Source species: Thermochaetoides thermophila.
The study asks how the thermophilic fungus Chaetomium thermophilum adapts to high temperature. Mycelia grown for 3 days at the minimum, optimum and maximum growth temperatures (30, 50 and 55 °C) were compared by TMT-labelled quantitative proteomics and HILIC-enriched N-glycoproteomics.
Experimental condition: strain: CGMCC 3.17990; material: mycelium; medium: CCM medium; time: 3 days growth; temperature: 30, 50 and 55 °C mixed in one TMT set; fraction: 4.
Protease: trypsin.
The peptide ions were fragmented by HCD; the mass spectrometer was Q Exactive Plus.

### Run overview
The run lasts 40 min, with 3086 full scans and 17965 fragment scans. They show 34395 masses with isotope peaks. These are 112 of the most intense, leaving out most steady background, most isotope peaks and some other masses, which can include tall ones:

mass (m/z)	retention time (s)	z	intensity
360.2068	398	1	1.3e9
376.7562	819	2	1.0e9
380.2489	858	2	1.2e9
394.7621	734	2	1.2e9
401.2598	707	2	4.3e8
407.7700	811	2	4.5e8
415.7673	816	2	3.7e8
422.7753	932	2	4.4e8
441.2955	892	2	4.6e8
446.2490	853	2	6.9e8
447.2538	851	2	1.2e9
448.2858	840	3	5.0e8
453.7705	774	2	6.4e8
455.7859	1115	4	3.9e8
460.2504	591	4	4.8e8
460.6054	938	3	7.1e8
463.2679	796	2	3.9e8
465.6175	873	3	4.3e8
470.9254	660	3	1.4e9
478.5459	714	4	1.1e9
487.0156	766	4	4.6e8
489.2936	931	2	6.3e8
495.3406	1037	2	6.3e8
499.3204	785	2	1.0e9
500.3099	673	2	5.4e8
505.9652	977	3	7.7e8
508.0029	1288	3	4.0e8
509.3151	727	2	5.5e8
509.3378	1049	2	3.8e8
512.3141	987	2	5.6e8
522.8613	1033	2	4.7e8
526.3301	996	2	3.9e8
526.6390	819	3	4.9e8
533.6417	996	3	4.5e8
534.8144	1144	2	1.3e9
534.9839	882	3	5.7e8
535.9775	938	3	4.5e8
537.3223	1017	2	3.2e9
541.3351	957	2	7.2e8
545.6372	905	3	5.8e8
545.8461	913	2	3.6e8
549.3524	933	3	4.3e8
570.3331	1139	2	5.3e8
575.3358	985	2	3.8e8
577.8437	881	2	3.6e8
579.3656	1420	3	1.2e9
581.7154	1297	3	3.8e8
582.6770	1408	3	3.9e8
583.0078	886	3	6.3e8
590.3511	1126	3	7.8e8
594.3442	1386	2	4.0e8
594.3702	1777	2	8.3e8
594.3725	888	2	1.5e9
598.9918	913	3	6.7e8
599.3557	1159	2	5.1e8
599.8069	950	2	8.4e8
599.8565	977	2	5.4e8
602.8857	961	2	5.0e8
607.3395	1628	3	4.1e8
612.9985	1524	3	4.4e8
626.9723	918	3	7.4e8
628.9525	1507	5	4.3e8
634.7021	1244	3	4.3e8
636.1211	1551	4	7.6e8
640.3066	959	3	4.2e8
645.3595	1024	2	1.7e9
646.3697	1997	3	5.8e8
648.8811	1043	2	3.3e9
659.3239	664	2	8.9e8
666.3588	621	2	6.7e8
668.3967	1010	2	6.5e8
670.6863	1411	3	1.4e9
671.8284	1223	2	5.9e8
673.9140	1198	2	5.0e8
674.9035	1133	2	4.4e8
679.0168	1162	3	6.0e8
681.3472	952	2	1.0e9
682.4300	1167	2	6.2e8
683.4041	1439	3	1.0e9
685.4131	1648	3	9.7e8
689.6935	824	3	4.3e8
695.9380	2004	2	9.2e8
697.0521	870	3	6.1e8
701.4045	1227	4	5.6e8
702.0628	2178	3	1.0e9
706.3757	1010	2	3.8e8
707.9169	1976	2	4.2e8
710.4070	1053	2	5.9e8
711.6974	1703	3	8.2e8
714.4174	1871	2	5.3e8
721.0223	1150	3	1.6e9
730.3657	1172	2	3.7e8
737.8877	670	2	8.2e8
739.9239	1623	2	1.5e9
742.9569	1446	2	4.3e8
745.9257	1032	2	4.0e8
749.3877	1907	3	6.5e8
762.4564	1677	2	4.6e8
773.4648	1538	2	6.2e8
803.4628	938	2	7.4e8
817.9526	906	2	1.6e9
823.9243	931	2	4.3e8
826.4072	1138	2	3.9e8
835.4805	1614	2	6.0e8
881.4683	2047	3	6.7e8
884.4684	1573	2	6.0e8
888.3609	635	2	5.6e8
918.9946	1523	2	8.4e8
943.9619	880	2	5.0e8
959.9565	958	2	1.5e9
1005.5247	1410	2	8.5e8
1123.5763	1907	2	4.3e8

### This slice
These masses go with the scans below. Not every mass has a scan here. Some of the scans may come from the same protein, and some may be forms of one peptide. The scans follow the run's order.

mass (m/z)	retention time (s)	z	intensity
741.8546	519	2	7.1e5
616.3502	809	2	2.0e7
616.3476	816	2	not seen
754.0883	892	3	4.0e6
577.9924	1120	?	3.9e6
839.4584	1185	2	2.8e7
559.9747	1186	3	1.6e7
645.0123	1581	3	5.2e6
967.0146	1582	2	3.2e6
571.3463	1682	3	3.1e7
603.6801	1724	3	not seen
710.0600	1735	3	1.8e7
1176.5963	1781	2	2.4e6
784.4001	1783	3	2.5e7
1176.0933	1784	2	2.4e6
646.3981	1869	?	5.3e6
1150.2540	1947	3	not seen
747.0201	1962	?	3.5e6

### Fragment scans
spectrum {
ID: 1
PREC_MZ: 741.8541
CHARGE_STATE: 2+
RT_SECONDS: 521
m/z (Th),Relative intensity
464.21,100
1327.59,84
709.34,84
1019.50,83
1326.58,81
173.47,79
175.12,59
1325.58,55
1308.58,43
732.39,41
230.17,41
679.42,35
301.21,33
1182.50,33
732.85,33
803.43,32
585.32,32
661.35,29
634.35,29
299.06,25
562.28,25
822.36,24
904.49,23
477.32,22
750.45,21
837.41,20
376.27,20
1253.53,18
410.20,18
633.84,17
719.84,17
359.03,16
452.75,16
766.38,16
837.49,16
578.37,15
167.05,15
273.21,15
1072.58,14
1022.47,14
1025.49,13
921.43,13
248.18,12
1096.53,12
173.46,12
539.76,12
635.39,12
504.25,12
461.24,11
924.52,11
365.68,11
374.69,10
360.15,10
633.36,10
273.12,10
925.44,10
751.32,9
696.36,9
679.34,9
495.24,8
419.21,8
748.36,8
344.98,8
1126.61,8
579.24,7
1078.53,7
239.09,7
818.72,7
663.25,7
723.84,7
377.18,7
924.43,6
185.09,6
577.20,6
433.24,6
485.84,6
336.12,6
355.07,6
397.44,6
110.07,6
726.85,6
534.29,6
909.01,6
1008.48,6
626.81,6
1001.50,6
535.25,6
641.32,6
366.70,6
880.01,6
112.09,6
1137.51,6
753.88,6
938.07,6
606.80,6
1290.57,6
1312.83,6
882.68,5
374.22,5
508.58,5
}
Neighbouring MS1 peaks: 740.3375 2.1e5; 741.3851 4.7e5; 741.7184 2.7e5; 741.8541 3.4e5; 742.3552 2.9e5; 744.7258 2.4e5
Peak labels: {"175.12": "y1", "377.18": "y3", "464.21": "y4", "579.24": "y5", "751.32": "y7", "822.36": "y8", "921.43": "y9", "1022.47": "y10", "1182.50": "y11", "301.21": "b1", "461.24": "b2", "562.28": "b3", "661.35": "b4", "732.39": "b5", "803.43": "b6", "1019.50": "b8", "1308.58": "b11", "273.12": "y2-NH3", "360.15": "y3-NH3", "663.25": "y6-NH3", "1290.57": "b11-H2O", "273.21": "a1", "433.24": "a2", "534.29": "a3", "633.36": "a4", "732.85": "p-H2O++", "112.09": "imm. R-NH3", "230.17": "whole tag"}
Sequences that fit:
1. (+229.16)-AC(+57.02)TVAATDSSDR, almost certain, 99%
From: Alkaline protease-like protein (CTHT_0040330, G0S9Y5, Chaetomium thermophilum)

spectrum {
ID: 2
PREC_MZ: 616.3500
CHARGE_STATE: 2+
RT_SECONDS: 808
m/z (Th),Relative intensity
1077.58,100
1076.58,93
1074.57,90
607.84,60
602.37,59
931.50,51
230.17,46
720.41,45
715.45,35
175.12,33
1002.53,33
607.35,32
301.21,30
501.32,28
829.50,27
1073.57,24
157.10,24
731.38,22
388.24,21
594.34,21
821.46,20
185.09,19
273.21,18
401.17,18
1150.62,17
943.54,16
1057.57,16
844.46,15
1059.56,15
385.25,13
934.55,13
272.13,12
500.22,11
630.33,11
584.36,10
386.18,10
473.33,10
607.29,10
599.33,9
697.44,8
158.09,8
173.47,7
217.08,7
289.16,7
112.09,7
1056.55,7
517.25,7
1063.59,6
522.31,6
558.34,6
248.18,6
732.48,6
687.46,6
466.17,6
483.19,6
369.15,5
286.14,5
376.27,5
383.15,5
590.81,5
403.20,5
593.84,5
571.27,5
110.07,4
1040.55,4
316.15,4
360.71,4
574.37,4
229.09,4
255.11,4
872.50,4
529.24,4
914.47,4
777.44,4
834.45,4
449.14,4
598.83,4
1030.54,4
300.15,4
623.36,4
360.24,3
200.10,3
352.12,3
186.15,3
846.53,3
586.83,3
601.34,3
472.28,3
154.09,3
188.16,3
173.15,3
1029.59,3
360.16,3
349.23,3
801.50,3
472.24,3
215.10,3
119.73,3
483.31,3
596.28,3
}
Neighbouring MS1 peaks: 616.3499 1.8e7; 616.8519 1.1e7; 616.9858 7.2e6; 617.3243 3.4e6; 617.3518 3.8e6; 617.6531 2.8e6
Peak labels: {"175.12": "y1", "289.16": "y2", "403.20": "y3", "517.25": "y4", "630.33": "y5", "731.38": "y6", "844.46": "y7", "931.50": "y8", "301.21": "b1", "388.24": "b2", "501.32": "b3", "602.37": "b4", "715.45": "b5", "829.50": "b6", "943.54": "b7", "1057.57": "b8", "158.09": "y1-NH3", "272.13": "y2-NH3", "386.18": "y3-NH3", "500.22": "y4-NH3", "914.47": "y8-NH3", "483.31": "b3-H2O", "584.36": "b4-H2O", "697.44": "b5-H2O", "1040.55": "b8-NH3", "273.21": "a1", "360.24": "a2", "473.33": "a3", "574.37": "a4", "687.46": "a5", "801.50": "a6", "1029.59": "a8", "607.35": "p-H2O++", "607.84": "p-NH3++", "229.09": "internal NN", "112.09": "imm. R-NH3", "230.17": "whole tag"}
Sequences that fit:
1. (+229.16)-ASLTLNNNR, almost certain, 99%
From: Protein transport protein SEC31 (CTHT_0002660, G0RZE3, Chaetomium thermophilum)

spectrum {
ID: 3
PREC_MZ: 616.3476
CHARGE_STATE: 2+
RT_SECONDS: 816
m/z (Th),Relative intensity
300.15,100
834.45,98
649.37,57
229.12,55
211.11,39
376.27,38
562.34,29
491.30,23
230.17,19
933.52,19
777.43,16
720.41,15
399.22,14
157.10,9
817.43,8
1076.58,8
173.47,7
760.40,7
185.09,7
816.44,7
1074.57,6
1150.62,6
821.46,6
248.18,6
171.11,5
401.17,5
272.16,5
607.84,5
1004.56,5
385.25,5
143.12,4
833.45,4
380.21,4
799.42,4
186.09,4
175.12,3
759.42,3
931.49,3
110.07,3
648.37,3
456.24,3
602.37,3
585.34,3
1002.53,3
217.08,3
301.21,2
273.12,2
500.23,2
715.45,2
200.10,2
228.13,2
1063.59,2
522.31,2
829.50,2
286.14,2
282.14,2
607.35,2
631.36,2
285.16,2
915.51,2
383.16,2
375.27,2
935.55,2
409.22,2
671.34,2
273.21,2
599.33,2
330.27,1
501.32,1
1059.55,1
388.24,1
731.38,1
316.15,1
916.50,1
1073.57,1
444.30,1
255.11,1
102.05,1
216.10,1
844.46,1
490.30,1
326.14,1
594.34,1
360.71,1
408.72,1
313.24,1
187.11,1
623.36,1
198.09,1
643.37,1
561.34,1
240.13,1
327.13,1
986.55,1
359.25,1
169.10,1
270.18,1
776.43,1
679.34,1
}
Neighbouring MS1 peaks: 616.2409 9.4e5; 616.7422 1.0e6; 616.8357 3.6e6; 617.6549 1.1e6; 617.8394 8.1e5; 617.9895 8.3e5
Same precursor as scan 2 and at about the same time. Shared peaks include scan 2's b3, b4, b5, b6, y1, y6, y7 and y8.
Peak labels: {"175.12": "y1", "731.38": "y6", "844.46": "y7", "931.49": "y8", "301.21": "b1", "388.24": "b2", "501.32": "b3", "602.37": "b4", "715.45": "b5", "829.50": "b6", "273.21": "a1", "607.35": "p-H2O++", "607.84": "p-NH3++", "230.17": "whole tag"}
Sequences that fit:
1. (+229.16)-ASLTLNNNR, highly likely, 90%
From: Protein transport protein SEC31 (CTHT_0002660, G0RZE3, Chaetomium thermophilum)

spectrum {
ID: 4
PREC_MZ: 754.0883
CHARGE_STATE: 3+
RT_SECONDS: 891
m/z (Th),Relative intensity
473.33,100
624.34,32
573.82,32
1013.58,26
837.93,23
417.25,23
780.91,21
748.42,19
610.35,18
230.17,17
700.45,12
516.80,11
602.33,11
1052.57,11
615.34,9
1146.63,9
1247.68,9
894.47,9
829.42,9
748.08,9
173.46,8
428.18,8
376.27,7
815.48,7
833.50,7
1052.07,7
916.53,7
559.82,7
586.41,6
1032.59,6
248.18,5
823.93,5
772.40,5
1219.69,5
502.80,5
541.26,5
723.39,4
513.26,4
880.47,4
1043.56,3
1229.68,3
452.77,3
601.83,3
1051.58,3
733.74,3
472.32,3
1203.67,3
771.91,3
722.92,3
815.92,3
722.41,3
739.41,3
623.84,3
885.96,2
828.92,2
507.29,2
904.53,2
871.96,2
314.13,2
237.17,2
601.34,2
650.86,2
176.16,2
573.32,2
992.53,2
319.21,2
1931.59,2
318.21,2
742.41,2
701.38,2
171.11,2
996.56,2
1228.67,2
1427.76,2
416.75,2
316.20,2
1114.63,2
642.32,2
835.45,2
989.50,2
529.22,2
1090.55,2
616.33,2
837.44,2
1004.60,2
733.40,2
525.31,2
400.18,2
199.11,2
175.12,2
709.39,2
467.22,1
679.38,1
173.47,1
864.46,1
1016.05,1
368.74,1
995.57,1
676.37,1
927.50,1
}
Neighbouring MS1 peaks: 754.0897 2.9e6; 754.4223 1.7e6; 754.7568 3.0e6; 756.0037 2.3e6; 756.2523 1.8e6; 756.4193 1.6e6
Peak labels: {"376.27": "y1", "473.33": "y2", "237.17": "y2++", "586.41": "y3", "700.45": "y4", "815.48": "y5", "916.53": "y6", "1013.58": "y7", "507.29": "y7++", "1114.63": "y8", "1228.67": "y9", "1427.76": "y11", "771.91": "y12++", "833.50": "b3", "417.25": "b3++", "904.53": "b4", "452.77": "b4++", "1032.59": "b5", "516.80": "b5++", "1146.63": "b6", "573.82": "b6++", "1247.68": "b7", "624.34": "b7++", "723.39": "b9++", "780.91": "b10++", "837.93": "b11++", "894.47": "b12++", "995.57": "y7-H2O", "996.56": "y7-NH3", "1229.68": "b7-H2O", "615.34": "b7-H2O++", "772.40": "b10-NH3++", "828.92": "b11-H2O++", "829.42": "b11-NH3++", "885.96": "b12-NH3++", "1004.60": "a5", "1219.69": "a7", "748.08": "p-H2O+++", "748.42": "p-NH3+++", "171.11": "internal TP-CO", "199.11": "internal TP", "314.13": "internal PTD", "428.18": "internal PTDN", "541.26": "internal PTDNI", "230.17": "whole tag"}
Sequences that fit:
1. (+229.16)-MK(+229.16)DAQNTPTDNIPK(+229.16), almost certain, 99%
From: Putative bud site selection protein (CTHT_0023130, G0S4Q2, Chaetomium thermophilum)

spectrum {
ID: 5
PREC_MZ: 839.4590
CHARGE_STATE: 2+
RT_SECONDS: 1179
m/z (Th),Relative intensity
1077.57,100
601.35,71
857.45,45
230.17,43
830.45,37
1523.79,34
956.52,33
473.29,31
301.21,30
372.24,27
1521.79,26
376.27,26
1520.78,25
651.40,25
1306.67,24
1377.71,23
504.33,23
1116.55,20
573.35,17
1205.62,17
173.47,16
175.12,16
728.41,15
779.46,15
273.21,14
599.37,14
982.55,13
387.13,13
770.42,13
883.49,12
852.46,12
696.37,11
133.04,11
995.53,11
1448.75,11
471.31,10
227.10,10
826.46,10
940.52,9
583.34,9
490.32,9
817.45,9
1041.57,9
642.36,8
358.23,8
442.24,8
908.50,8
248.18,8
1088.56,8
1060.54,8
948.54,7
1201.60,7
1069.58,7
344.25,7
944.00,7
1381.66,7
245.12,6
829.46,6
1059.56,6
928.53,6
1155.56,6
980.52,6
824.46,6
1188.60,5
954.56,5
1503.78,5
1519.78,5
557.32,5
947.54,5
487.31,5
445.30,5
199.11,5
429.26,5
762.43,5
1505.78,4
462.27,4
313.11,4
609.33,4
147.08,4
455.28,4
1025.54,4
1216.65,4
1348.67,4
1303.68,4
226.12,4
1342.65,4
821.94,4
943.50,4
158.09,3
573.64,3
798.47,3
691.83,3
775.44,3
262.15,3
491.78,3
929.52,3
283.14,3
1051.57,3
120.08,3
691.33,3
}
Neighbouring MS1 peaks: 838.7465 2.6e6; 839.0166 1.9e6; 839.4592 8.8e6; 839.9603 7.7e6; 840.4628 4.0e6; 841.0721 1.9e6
Peak labels: {"175.12": "y1", "262.15": "y2", "462.27": "y4", "609.33": "y5", "696.37": "y6", "852.46": "y8", "980.52": "y9", "1077.57": "y10", "1205.62": "y11", "1306.67": "y12", "1377.71": "y13", "301.21": "b1", "372.24": "b2", "473.29": "b3", "601.35": "b4", "826.46": "b6", "883.49": "b7", "982.55": "b8", "1069.58": "b9", "1216.65": "b10", "1303.68": "b11", "158.09": "y1-NH3", "245.12": "y2-NH3", "1059.56": "y10-H2O", "1060.54": "y10-NH3", "1188.60": "y11-NH3", "455.28": "b3-H2O", "583.34": "b4-H2O", "1051.57": "b9-H2O", "273.21": "a1", "344.25": "a2", "445.30": "a3", "573.35": "a4", "954.56": "a8", "830.45": "p-H2O++", "226.12": "internal QP", "283.14": "internal PQG", "120.08": "imm. F", "230.17": "whole tag"}
Sequences that fit:
1. (+229.16)-AATQPQGVSFSLSR, almost certain, 99%
From: Protein transport protein SEC31 (CTHT_0002660, G0RZE3, Chaetomium thermophilum)

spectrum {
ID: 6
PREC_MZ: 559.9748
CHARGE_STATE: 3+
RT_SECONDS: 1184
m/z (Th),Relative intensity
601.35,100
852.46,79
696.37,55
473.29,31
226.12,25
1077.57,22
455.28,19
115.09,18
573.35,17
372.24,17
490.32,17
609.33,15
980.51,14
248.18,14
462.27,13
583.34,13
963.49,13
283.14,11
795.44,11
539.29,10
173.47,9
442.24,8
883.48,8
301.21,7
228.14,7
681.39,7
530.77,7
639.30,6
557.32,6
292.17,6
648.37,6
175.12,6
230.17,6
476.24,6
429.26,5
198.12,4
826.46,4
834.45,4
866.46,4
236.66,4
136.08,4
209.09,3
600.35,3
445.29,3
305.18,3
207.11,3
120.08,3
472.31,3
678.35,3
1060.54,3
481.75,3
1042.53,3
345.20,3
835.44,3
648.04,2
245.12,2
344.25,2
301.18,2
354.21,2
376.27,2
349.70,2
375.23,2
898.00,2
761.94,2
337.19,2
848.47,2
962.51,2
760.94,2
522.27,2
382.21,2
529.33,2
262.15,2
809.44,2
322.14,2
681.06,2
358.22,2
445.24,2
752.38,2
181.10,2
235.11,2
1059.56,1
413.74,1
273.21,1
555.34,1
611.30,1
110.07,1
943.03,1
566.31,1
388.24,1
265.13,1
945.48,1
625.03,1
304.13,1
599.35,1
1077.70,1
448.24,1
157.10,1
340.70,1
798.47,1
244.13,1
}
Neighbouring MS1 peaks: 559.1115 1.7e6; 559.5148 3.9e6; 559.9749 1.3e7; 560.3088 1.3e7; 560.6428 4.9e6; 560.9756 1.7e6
Same neutral mass as scan 5, at another charge and at about the same time. The peaks in common include that scan's y1, y2, y4, y5, y6, y8, y9 and y10.
Peak labels: {"175.12": "y1", "262.15": "y2", "375.23": "y3", "462.27": "y4", "609.33": "y5", "696.37": "y6", "795.44": "y7", "852.46": "y8", "980.51": "y9", "1077.57": "y10", "539.29": "y10++", "301.21": "b1", "372.24": "b2", "473.29": "b3", "601.35": "b4", "826.46": "b6", "883.48": "b7", "245.12": "y2-NH3", "445.24": "y4-NH3", "678.35": "y6-H2O", "834.45": "y8-H2O", "962.51": "y9-H2O", "963.49": "y9-NH3", "481.75": "y9-H2O++", "1059.56": "y10-H2O", "1060.54": "y10-NH3", "530.77": "y10-NH3++", "455.28": "b3-H2O", "583.34": "b4-H2O", "809.44": "b6-NH3", "866.46": "b7-NH3", "273.21": "a1", "344.25": "a2", "445.29": "a3", "573.35": "a4", "798.47": "a6", "157.10": "internal GV", "198.12": "internal QP-CO", "207.11": "internal SF-CO", "226.12": "internal QP", "235.11": "internal SF", "244.13": "internal GVS", "283.14": "internal PQG", "304.13": "internal SFS-H2O", "322.14": "internal SFS", "382.21": "internal PQGV", "120.08": "imm. F", "230.17": "whole tag"}
Sequences that fit:
1. (+229.16)-AATQPQGVSFSLSR, almost certain, 99%
From: Protein transport protein SEC31 (CTHT_0002660, G0RZE3, Chaetomium thermophilum)

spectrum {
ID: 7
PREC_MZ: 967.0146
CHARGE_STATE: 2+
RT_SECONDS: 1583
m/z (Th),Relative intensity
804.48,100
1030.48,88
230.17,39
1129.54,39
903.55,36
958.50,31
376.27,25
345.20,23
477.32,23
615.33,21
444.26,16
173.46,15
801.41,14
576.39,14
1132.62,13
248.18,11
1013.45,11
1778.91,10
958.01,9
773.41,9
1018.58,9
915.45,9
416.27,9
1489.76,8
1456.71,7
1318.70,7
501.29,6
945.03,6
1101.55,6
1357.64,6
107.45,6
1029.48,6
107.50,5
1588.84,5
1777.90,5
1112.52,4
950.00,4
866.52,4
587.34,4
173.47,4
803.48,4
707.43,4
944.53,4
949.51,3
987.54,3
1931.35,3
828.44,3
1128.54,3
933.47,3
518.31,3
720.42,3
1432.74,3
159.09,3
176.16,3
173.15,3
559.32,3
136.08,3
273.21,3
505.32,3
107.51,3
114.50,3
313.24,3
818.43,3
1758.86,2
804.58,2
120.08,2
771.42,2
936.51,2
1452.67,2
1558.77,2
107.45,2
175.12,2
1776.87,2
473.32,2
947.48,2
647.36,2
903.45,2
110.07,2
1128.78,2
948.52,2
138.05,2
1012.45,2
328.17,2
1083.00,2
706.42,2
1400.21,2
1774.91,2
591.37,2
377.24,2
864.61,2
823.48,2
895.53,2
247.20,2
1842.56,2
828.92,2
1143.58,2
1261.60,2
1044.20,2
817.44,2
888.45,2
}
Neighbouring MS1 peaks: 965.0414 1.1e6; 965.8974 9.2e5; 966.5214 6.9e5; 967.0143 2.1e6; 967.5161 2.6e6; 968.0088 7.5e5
Peak labels: {"376.27": "y1", "477.32": "y2", "576.39": "y3", "707.43": "y4", "804.48": "y5", "903.55": "y6", "1018.58": "y7", "1132.62": "y8", "1318.70": "y9", "1432.74": "y10", "1489.76": "y11", "1588.84": "y12", "345.20": "b1", "444.26": "b2", "501.29": "b3", "615.33": "b4", "801.41": "b5", "915.45": "b6", "1030.48": "b7", "1129.54": "b8", "1357.64": "b10", "1456.71": "b11", "1013.45": "b7-NH3", "1112.52": "b8-NH3", "416.27": "a2", "587.34": "a4", "773.41": "a5", "1101.55": "a8", "958.01": "p-H2O++", "958.50": "p-NH3++", "328.17": "internal VPM", "159.09": "imm. W", "230.17": "whole tag"}
Sequences that fit:
1. (+229.16)-DVGNWNDVPMVTK(+229.16), almost certain, 99%
From: Protein transport protein SEC31 (CTHT_0002660, G0RZE3, Chaetomium thermophilum)

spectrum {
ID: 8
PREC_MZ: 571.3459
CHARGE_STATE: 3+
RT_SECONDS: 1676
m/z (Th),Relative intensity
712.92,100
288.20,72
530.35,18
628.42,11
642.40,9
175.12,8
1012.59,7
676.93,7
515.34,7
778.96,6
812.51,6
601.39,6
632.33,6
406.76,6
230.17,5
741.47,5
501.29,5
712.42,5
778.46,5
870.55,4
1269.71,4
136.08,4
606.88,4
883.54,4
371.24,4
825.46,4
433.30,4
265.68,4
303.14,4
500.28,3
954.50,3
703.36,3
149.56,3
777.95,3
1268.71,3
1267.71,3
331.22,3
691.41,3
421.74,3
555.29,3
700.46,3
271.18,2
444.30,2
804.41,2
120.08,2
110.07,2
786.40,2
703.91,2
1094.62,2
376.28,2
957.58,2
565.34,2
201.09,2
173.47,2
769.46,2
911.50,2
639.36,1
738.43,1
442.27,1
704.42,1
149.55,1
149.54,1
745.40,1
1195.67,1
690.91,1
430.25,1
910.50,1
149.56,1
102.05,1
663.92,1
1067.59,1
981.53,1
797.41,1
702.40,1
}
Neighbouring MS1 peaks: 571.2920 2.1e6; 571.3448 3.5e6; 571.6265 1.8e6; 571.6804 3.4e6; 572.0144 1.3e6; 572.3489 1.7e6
Peak labels: {"175.12": "y1", "288.20": "y2", "500.28": "y4", "421.74": "y7++", "691.41": "y12++", "331.22": "b1", "444.30": "b2", "515.34": "b3", "628.42": "b4", "870.55": "b6", "957.58": "b7", "606.88": "b9++", "712.92": "b11++", "769.46": "b12++", "271.18": "y2-NH3", "639.36": "y5-NH3", "738.43": "y6-NH3", "825.46": "y7-NH3", "954.50": "y8-NH3", "1067.59": "y9-NH3", "703.91": "b11-H2O++", "565.34": "p-H2O+++", "102.05": "imm. E", "230.17": "whole tag"}
Sequences that fit:
1. (+229.16)-TLALLESVRPDIR, almost certain, 99%
From: Vacuolar protein sorting-associated protein 17 (CTHT_0037840, G0S876, Chaetomium thermophilum)

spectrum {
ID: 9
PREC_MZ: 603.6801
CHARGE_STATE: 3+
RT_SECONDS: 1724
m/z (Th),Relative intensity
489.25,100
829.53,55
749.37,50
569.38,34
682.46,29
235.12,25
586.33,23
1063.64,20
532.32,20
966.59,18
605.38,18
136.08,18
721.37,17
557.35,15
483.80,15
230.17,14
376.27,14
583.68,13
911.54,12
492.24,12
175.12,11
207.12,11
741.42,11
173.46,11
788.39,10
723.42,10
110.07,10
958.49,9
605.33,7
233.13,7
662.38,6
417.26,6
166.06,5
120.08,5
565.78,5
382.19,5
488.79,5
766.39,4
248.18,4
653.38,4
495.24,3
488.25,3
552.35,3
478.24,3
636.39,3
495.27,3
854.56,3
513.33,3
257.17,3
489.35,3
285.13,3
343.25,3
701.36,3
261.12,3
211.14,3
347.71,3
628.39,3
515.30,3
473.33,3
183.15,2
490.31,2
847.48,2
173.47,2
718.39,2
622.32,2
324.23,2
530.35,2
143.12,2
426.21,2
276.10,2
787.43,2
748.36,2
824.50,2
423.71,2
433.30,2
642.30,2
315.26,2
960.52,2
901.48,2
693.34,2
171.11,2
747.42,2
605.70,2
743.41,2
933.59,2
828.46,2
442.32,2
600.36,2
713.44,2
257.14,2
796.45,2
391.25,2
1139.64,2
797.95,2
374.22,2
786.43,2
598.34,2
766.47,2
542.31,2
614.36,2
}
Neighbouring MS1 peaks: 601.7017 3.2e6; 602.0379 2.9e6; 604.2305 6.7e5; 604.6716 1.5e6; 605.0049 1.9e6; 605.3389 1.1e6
Peak labels: {"376.27": "y1", "513.33": "y2", "257.17": "y2++", "600.36": "y3", "786.43": "y5", "343.25": "b1", "653.38": "b3", "766.47": "b4", "315.26": "a1", "110.07": "imm. H", "120.08": "imm. F", "136.08": "imm. Y", "230.17": "whole tag"}
Sequences that fit:
1. (+229.16)-LFYLGSLDASHK(+229.16), highly likely, 90%
From: Vacuolar protein sorting-associated protein 17 (CTHT_0037840, G0S876, Chaetomium thermophilum)

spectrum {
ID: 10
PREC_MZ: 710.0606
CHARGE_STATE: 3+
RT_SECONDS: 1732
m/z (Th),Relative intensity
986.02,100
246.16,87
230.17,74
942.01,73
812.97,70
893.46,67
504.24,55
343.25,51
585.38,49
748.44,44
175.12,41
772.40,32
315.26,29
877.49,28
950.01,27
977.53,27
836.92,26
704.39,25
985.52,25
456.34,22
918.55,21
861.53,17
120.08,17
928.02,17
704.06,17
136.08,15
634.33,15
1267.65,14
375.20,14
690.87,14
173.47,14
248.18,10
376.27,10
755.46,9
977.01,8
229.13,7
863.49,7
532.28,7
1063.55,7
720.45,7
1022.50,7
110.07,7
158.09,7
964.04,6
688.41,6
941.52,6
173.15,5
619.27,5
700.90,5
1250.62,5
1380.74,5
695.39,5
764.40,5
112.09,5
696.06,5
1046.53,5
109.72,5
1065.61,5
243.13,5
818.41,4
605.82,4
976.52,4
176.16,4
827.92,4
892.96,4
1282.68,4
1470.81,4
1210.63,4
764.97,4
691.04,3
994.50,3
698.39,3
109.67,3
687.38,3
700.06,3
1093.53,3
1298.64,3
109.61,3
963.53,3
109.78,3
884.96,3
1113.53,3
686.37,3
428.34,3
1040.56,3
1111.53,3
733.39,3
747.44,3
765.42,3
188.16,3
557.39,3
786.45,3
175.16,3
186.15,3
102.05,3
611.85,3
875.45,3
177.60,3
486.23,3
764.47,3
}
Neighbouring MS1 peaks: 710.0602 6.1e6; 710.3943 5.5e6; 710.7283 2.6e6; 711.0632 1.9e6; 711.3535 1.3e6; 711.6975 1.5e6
Peak labels: {"175.12": "y1", "246.16": "y2", "375.20": "y3", "504.24": "y4", "619.27": "y5", "976.52": "y6", "1063.55": "y7", "532.28": "y7++", "1210.63": "y8", "605.82": "y8++", "1267.65": "y9", "634.33": "y9++", "1380.74": "y10", "690.87": "y10++", "772.40": "y11++", "836.92": "y12++", "893.46": "y13++", "343.25": "b1", "456.34": "b2", "585.38": "b3", "748.44": "b4", "861.53": "b5", "918.55": "b6", "1065.61": "b7", "755.46": "b9++", "812.97": "b10++", "877.49": "b11++", "942.01": "b12++", "977.53": "b13++", "158.09": "y1-NH3", "229.13": "y2-NH3", "486.23": "y4-H2O", "1046.53": "y7-NH3", "1250.62": "y9-NH3", "827.92": "y12-H2O++", "315.26": "a1", "428.34": "a2", "557.39": "a3", "720.45": "a4", "704.06": "p-H2O+++", "243.13": "internal IE", "102.05": "imm. E", "112.09": "imm. R-NH3", "120.08": "imm. F", "136.08": "imm. Y", "230.17": "whole tag", "704.39": "p-H2O+++ iso1"}
Sequences that fit:
1. (+229.16)-IIEYLGFSK(+229.16)DEEAR, almost certain, 99%
From: Protein transport protein SEC31 (CTHT_0002660, G0RZE3, Chaetomium thermophilum)

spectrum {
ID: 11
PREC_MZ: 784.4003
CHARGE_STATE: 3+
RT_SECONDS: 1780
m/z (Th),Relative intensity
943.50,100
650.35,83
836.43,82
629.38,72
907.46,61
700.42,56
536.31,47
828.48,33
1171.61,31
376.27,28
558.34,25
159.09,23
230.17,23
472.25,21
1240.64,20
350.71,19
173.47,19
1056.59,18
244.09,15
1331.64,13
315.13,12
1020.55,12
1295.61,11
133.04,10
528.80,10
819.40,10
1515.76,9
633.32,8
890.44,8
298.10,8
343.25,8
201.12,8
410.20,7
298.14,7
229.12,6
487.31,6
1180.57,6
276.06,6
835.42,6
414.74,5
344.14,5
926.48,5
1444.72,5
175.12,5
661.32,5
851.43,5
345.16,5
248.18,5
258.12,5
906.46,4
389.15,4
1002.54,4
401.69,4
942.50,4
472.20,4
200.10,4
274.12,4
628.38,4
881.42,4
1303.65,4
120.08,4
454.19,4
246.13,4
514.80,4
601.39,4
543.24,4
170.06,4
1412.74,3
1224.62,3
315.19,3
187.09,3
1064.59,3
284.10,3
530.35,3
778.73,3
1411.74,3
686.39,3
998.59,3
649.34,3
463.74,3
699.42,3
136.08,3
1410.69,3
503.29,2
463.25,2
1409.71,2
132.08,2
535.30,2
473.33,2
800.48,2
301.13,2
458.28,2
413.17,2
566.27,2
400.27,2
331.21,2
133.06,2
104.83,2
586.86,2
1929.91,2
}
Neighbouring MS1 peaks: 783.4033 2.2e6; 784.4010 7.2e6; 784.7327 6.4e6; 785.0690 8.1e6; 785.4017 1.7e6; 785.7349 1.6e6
Peak labels: {"376.27": "y1", "536.31": "y2", "650.35": "y3", "836.43": "y4", "907.46": "y5", "1020.55": "y6", "1180.57": "y7", "1295.61": "y8", "343.25": "b1", "400.27": "b2", "487.31": "b3", "558.34": "b4", "629.38": "b5", "700.42": "b6", "828.48": "b7", "943.50": "b8", "1056.59": "b9", "1171.61": "b10", "1331.64": "b11", "1444.72": "b12", "1515.76": "b13", "633.32": "y3-NH3", "819.40": "y4-NH3", "410.20": "y4-NH3++", "890.44": "y5-NH3", "926.48": "b8-NH3", "530.35": "a4", "601.39": "a5", "800.48": "a7", "1303.65": "a11", "778.73": "p-NH3+++", "200.10": "internal AQ", "201.12": "internal DI-CO", "229.12": "internal DI", "244.09": "internal QD", "246.13": "internal C(+57.02)L-CO", "258.12": "internal AW", "274.12": "internal C(+57.02)L", "276.06": "internal DC(+57.02)", "301.13": "internal WN", "315.13": "internal AQD", "344.14": "internal DID", "345.16": "internal C(+57.02)LA", "389.15": "internal IDC(+57.02)", "472.20": "internal QDID", "133.04": "imm. C(cam)", "159.09": "imm. W", "230.17": "whole tag"}
Sequences that fit:
1. (+229.16)-LGSAAAQDIDC(+57.02)LAWNC(+57.02)K(+229.16), almost certain, 99%
From: Protein transport protein SEC31 (CTHT_0002660, G0RZE3, Chaetomium thermophilum)

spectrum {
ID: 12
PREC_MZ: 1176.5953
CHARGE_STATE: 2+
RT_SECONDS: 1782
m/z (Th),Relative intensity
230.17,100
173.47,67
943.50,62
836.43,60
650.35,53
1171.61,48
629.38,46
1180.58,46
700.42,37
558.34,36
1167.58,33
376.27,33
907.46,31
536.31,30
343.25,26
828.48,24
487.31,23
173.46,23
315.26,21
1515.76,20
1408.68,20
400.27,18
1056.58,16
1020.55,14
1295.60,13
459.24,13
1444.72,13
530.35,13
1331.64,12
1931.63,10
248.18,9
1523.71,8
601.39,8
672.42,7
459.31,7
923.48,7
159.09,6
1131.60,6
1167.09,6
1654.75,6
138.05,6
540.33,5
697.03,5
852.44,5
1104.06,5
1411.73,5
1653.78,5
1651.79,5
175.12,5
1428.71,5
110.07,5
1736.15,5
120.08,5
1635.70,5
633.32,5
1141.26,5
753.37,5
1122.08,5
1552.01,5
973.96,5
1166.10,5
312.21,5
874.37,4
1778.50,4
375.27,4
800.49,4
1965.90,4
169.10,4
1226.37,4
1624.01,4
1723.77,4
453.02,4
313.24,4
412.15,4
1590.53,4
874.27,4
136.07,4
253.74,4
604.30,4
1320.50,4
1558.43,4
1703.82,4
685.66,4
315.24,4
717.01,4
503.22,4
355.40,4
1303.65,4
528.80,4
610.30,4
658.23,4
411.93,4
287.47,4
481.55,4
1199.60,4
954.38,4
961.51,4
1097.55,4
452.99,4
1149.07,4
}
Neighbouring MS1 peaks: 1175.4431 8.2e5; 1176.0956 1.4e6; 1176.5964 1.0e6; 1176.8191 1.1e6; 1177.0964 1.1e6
Peak labels: {"376.27": "y1", "536.31": "y2", "650.35": "y3", "836.43": "y4", "907.46": "y5", "1020.55": "y6", "1180.58": "y7", "1295.60": "y8", "1408.68": "y9", "1523.71": "y10", "343.25": "b1", "400.27": "b2", "487.31": "b3", "558.34": "b4", "629.38": "b5", "700.42": "b6", "828.48": "b7", "943.50": "b8", "1056.58": "b9", "1171.61": "b10", "1331.64": "b11", "1444.72": "b12", "1515.76": "b13", "633.32": "y3-NH3", "540.33": "b4-H2O", "315.26": "a1", "459.31": "a3", "530.35": "a4", "601.39": "a5", "672.42": "a6", "1303.65": "a11", "1167.09": "p-H2O++", "1167.58": "p-NH3++", "159.09": "imm. W", "230.17": "whole tag"}
Sequences that fit:
1. (+229.16)-LGSAAAQDIDC(+57.02)LAWNC(+57.02)K(+229.16) selected as M+1, almost certain, 99%
From: Protein transport protein SEC31 (CTHT_0002660, G0RZE3, Chaetomium thermophilum)

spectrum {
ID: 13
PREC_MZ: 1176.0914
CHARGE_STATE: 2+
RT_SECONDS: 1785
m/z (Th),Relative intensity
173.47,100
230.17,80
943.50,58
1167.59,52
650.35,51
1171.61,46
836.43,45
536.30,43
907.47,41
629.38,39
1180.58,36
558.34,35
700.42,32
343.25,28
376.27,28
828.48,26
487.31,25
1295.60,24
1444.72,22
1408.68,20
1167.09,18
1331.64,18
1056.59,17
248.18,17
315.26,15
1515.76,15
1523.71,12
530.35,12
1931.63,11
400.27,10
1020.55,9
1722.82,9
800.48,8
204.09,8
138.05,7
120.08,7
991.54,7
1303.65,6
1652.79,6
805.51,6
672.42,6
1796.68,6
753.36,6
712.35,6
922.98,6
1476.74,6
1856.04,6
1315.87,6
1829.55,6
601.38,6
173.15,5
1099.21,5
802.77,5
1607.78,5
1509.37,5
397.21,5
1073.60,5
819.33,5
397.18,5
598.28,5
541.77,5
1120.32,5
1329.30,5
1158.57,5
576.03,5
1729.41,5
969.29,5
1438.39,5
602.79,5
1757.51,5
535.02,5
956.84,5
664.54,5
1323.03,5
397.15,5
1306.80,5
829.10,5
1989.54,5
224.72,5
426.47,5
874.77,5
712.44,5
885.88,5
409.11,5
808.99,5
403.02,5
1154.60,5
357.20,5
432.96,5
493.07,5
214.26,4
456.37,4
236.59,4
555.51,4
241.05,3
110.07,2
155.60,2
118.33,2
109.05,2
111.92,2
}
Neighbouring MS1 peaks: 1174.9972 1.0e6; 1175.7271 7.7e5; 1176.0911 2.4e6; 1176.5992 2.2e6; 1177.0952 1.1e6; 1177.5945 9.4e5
The same neutral mass as scan 11, at another charge and at about the same time. Recurring here: scan 11's y1, y2, y3, y4, y5, y6, y7 and y8.
Peak labels: {"376.27": "y1", "536.30": "y2", "650.35": "y3", "836.43": "y4", "907.47": "y5", "1020.55": "y6", "1180.58": "y7", "1295.60": "y8", "1408.68": "y9", "1523.71": "y10", "1722.82": "y12", "343.25": "b1", "400.27": "b2", "487.31": "b3", "558.34": "b4", "629.38": "b5", "700.42": "b6", "828.48": "b7", "943.50": "b8", "1056.59": "b9", "1171.61": "b10", "1331.64": "b11", "1444.72": "b12", "1515.76": "b13", "315.26": "a1", "530.35": "a4", "601.38": "a5", "672.42": "a6", "800.48": "a7", "1303.65": "a11", "1167.09": "p-H2O++", "1167.59": "p-NH3++", "230.17": "whole tag"}
Sequences that fit:
1. (+229.16)-LGSAAAQDIDC(+57.02)LAWNC(+57.02)K(+229.16), almost certain, 99%
From: Protein transport protein SEC31 (CTHT_0002660, G0RZE3, Chaetomium thermophilum)

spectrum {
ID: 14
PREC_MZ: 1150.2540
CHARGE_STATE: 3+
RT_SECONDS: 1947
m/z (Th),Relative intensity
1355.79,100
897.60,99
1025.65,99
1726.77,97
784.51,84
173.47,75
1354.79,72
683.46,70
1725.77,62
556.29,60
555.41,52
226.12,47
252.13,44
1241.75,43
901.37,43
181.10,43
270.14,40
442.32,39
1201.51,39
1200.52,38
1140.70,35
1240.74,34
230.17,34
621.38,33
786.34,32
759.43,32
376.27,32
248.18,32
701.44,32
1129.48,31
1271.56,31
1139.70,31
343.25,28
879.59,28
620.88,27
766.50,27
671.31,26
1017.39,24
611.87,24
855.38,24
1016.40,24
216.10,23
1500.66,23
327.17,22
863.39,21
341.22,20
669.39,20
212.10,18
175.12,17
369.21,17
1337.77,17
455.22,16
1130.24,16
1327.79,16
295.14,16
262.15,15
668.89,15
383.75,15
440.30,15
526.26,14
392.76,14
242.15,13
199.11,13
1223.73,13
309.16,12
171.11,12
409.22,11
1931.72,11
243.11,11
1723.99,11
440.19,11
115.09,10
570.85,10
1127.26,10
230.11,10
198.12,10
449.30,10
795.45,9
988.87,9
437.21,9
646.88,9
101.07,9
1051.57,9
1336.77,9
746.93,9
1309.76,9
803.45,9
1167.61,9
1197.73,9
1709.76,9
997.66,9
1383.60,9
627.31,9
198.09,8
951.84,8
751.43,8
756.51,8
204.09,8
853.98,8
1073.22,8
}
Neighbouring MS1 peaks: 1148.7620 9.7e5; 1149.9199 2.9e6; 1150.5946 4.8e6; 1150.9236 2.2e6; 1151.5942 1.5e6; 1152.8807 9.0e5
Peak labels: {"175.12": "y1", "262.15": "y2", "409.22": "y3", "556.29": "y4", "671.31": "y5", "786.34": "y6", "901.37": "y7", "1016.40": "y8", "1129.48": "y9", "1200.52": "y10", "1271.56": "y11", "1500.66": "y13", "1725.77": "y15", "863.39": "y15++", "343.25": "b1", "442.32": "b2", "555.41": "b3", "683.46": "b4", "784.51": "b5", "897.60": "b6", "1025.65": "b7", "1139.70": "b8", "1240.74": "b9", "1354.79": "b10", "766.50": "b5-H2O", "879.59": "b6-H2O", "1336.77": "b10-H2O", "1337.77": "b10-NH3", "997.66": "a7", "171.11": "internal AV", "181.10": "internal PT-H2O", "198.09": "internal NT-H2O", "198.12": "internal PQ-CO", "199.11": "internal PT", "212.10": "internal NP", "216.10": "internal NT", "226.12": "internal PQ", "230.11": "internal QT", "242.15": "internal IQ", "243.11": "internal QN", "252.13": "internal PTA-H2O", "270.14": "internal PTA", "309.16": "internal PQT-H2O", "327.17": "internal PQT", "341.22": "internal VIQ", "369.21": "internal PTAV", "455.22": "internal PQTQ", "526.26": "internal PQTQA", "101.07": "imm. Q", "230.17": "whole tag", "1017.39": "y8 iso1", "1140.70": "b8 iso1", "1201.51": "y10 iso1", "1241.75": "b9 iso1", "1355.79": "b10 iso1", "1726.77": "y15 iso1"}
Sequences that fit:
1. (+229.16)-IVIQTLQNTNPTAVPQTQAALDDDDFFSR selected as M+1, highly likely, 85%
2. something unlisted, less likely, 15%
From: Protein transport protein SEC31 (CTHT_0002660, G0RZE3, Chaetomium thermophilum)

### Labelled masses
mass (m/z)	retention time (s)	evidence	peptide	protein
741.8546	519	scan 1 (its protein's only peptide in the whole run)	(+229.16)-AC(+57.02)TVAATDSSDR	Alkaline protease-like protein (G0S9Y5) (rests on one peptide)
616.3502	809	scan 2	(+229.16)-ASLTLNNNR	Protein transport protein SEC31 (G0RZE3)
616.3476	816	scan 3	(+229.16)-ASLTLNNNR	Protein transport protein SEC31 (G0RZE3)
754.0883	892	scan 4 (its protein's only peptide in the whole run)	(+229.16)-MK(+229.16)DAQNTPTDNIPK(+229.16)	Putative bud site selection protein (G0S4Q2) (rests on one peptide)
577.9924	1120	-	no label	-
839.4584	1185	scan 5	(+229.16)-AATQPQGVSFSLSR	Protein transport protein SEC31 (G0RZE3)
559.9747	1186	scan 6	(+229.16)-AATQPQGVSFSLSR	Protein transport protein SEC31 (G0RZE3)
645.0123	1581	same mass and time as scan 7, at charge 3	(+229.16)-DVGNWNDVPMVTK(+229.16)	Protein transport protein SEC31 (G0RZE3)
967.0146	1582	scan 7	(+229.16)-DVGNWNDVPMVTK(+229.16)	Protein transport protein SEC31 (G0RZE3)
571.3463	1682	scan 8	(+229.16)-TLALLESVRPDIR	Vacuolar protein sorting-associated protein 17 (G0S876)
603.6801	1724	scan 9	(+229.16)-LFYLGSLDASHK(+229.16)	Vacuolar protein sorting-associated protein 17 (G0S876)
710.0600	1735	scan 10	(+229.16)-IIEYLGFSK(+229.16)DEEAR	Protein transport protein SEC31 (G0RZE3)
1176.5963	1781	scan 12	(+229.16)-LGSAAAQDIDC(+57.02)LAWNC(+57.02)K(+229.16) selected as M+1	Protein transport protein SEC31 (G0RZE3)
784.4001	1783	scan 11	(+229.16)-LGSAAAQDIDC(+57.02)LAWNC(+57.02)K(+229.16)	Protein transport protein SEC31 (G0RZE3)
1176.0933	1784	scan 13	(+229.16)-LGSAAAQDIDC(+57.02)LAWNC(+57.02)K(+229.16)	Protein transport protein SEC31 (G0RZE3)
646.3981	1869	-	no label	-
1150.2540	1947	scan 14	(+229.16)-IVIQTLQNTNPTAVPQTQAALDDDDFFSR selected as M+1	Protein transport protein SEC31 (G0RZE3)
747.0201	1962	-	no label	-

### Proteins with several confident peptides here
- Scans 2, 3, 5, 6, 7, 10, 11, 12, 13 and 14: 6 peptides of Protein transport protein SEC31 (CTHT_0002660, G0RZE3, Chaetomium thermophilum). These scans cover residues 159-175, 199-207, 322-364, 463-476 and 901-913 of its 1235 residues.
- Scans 8 and 9: 2 peptides of Vacuolar protein sorting-associated protein 17 (CTHT_0037840, G0S876, Chaetomium thermophilum). These scans cover residues 317-328 and 508-520 of its 643 residues.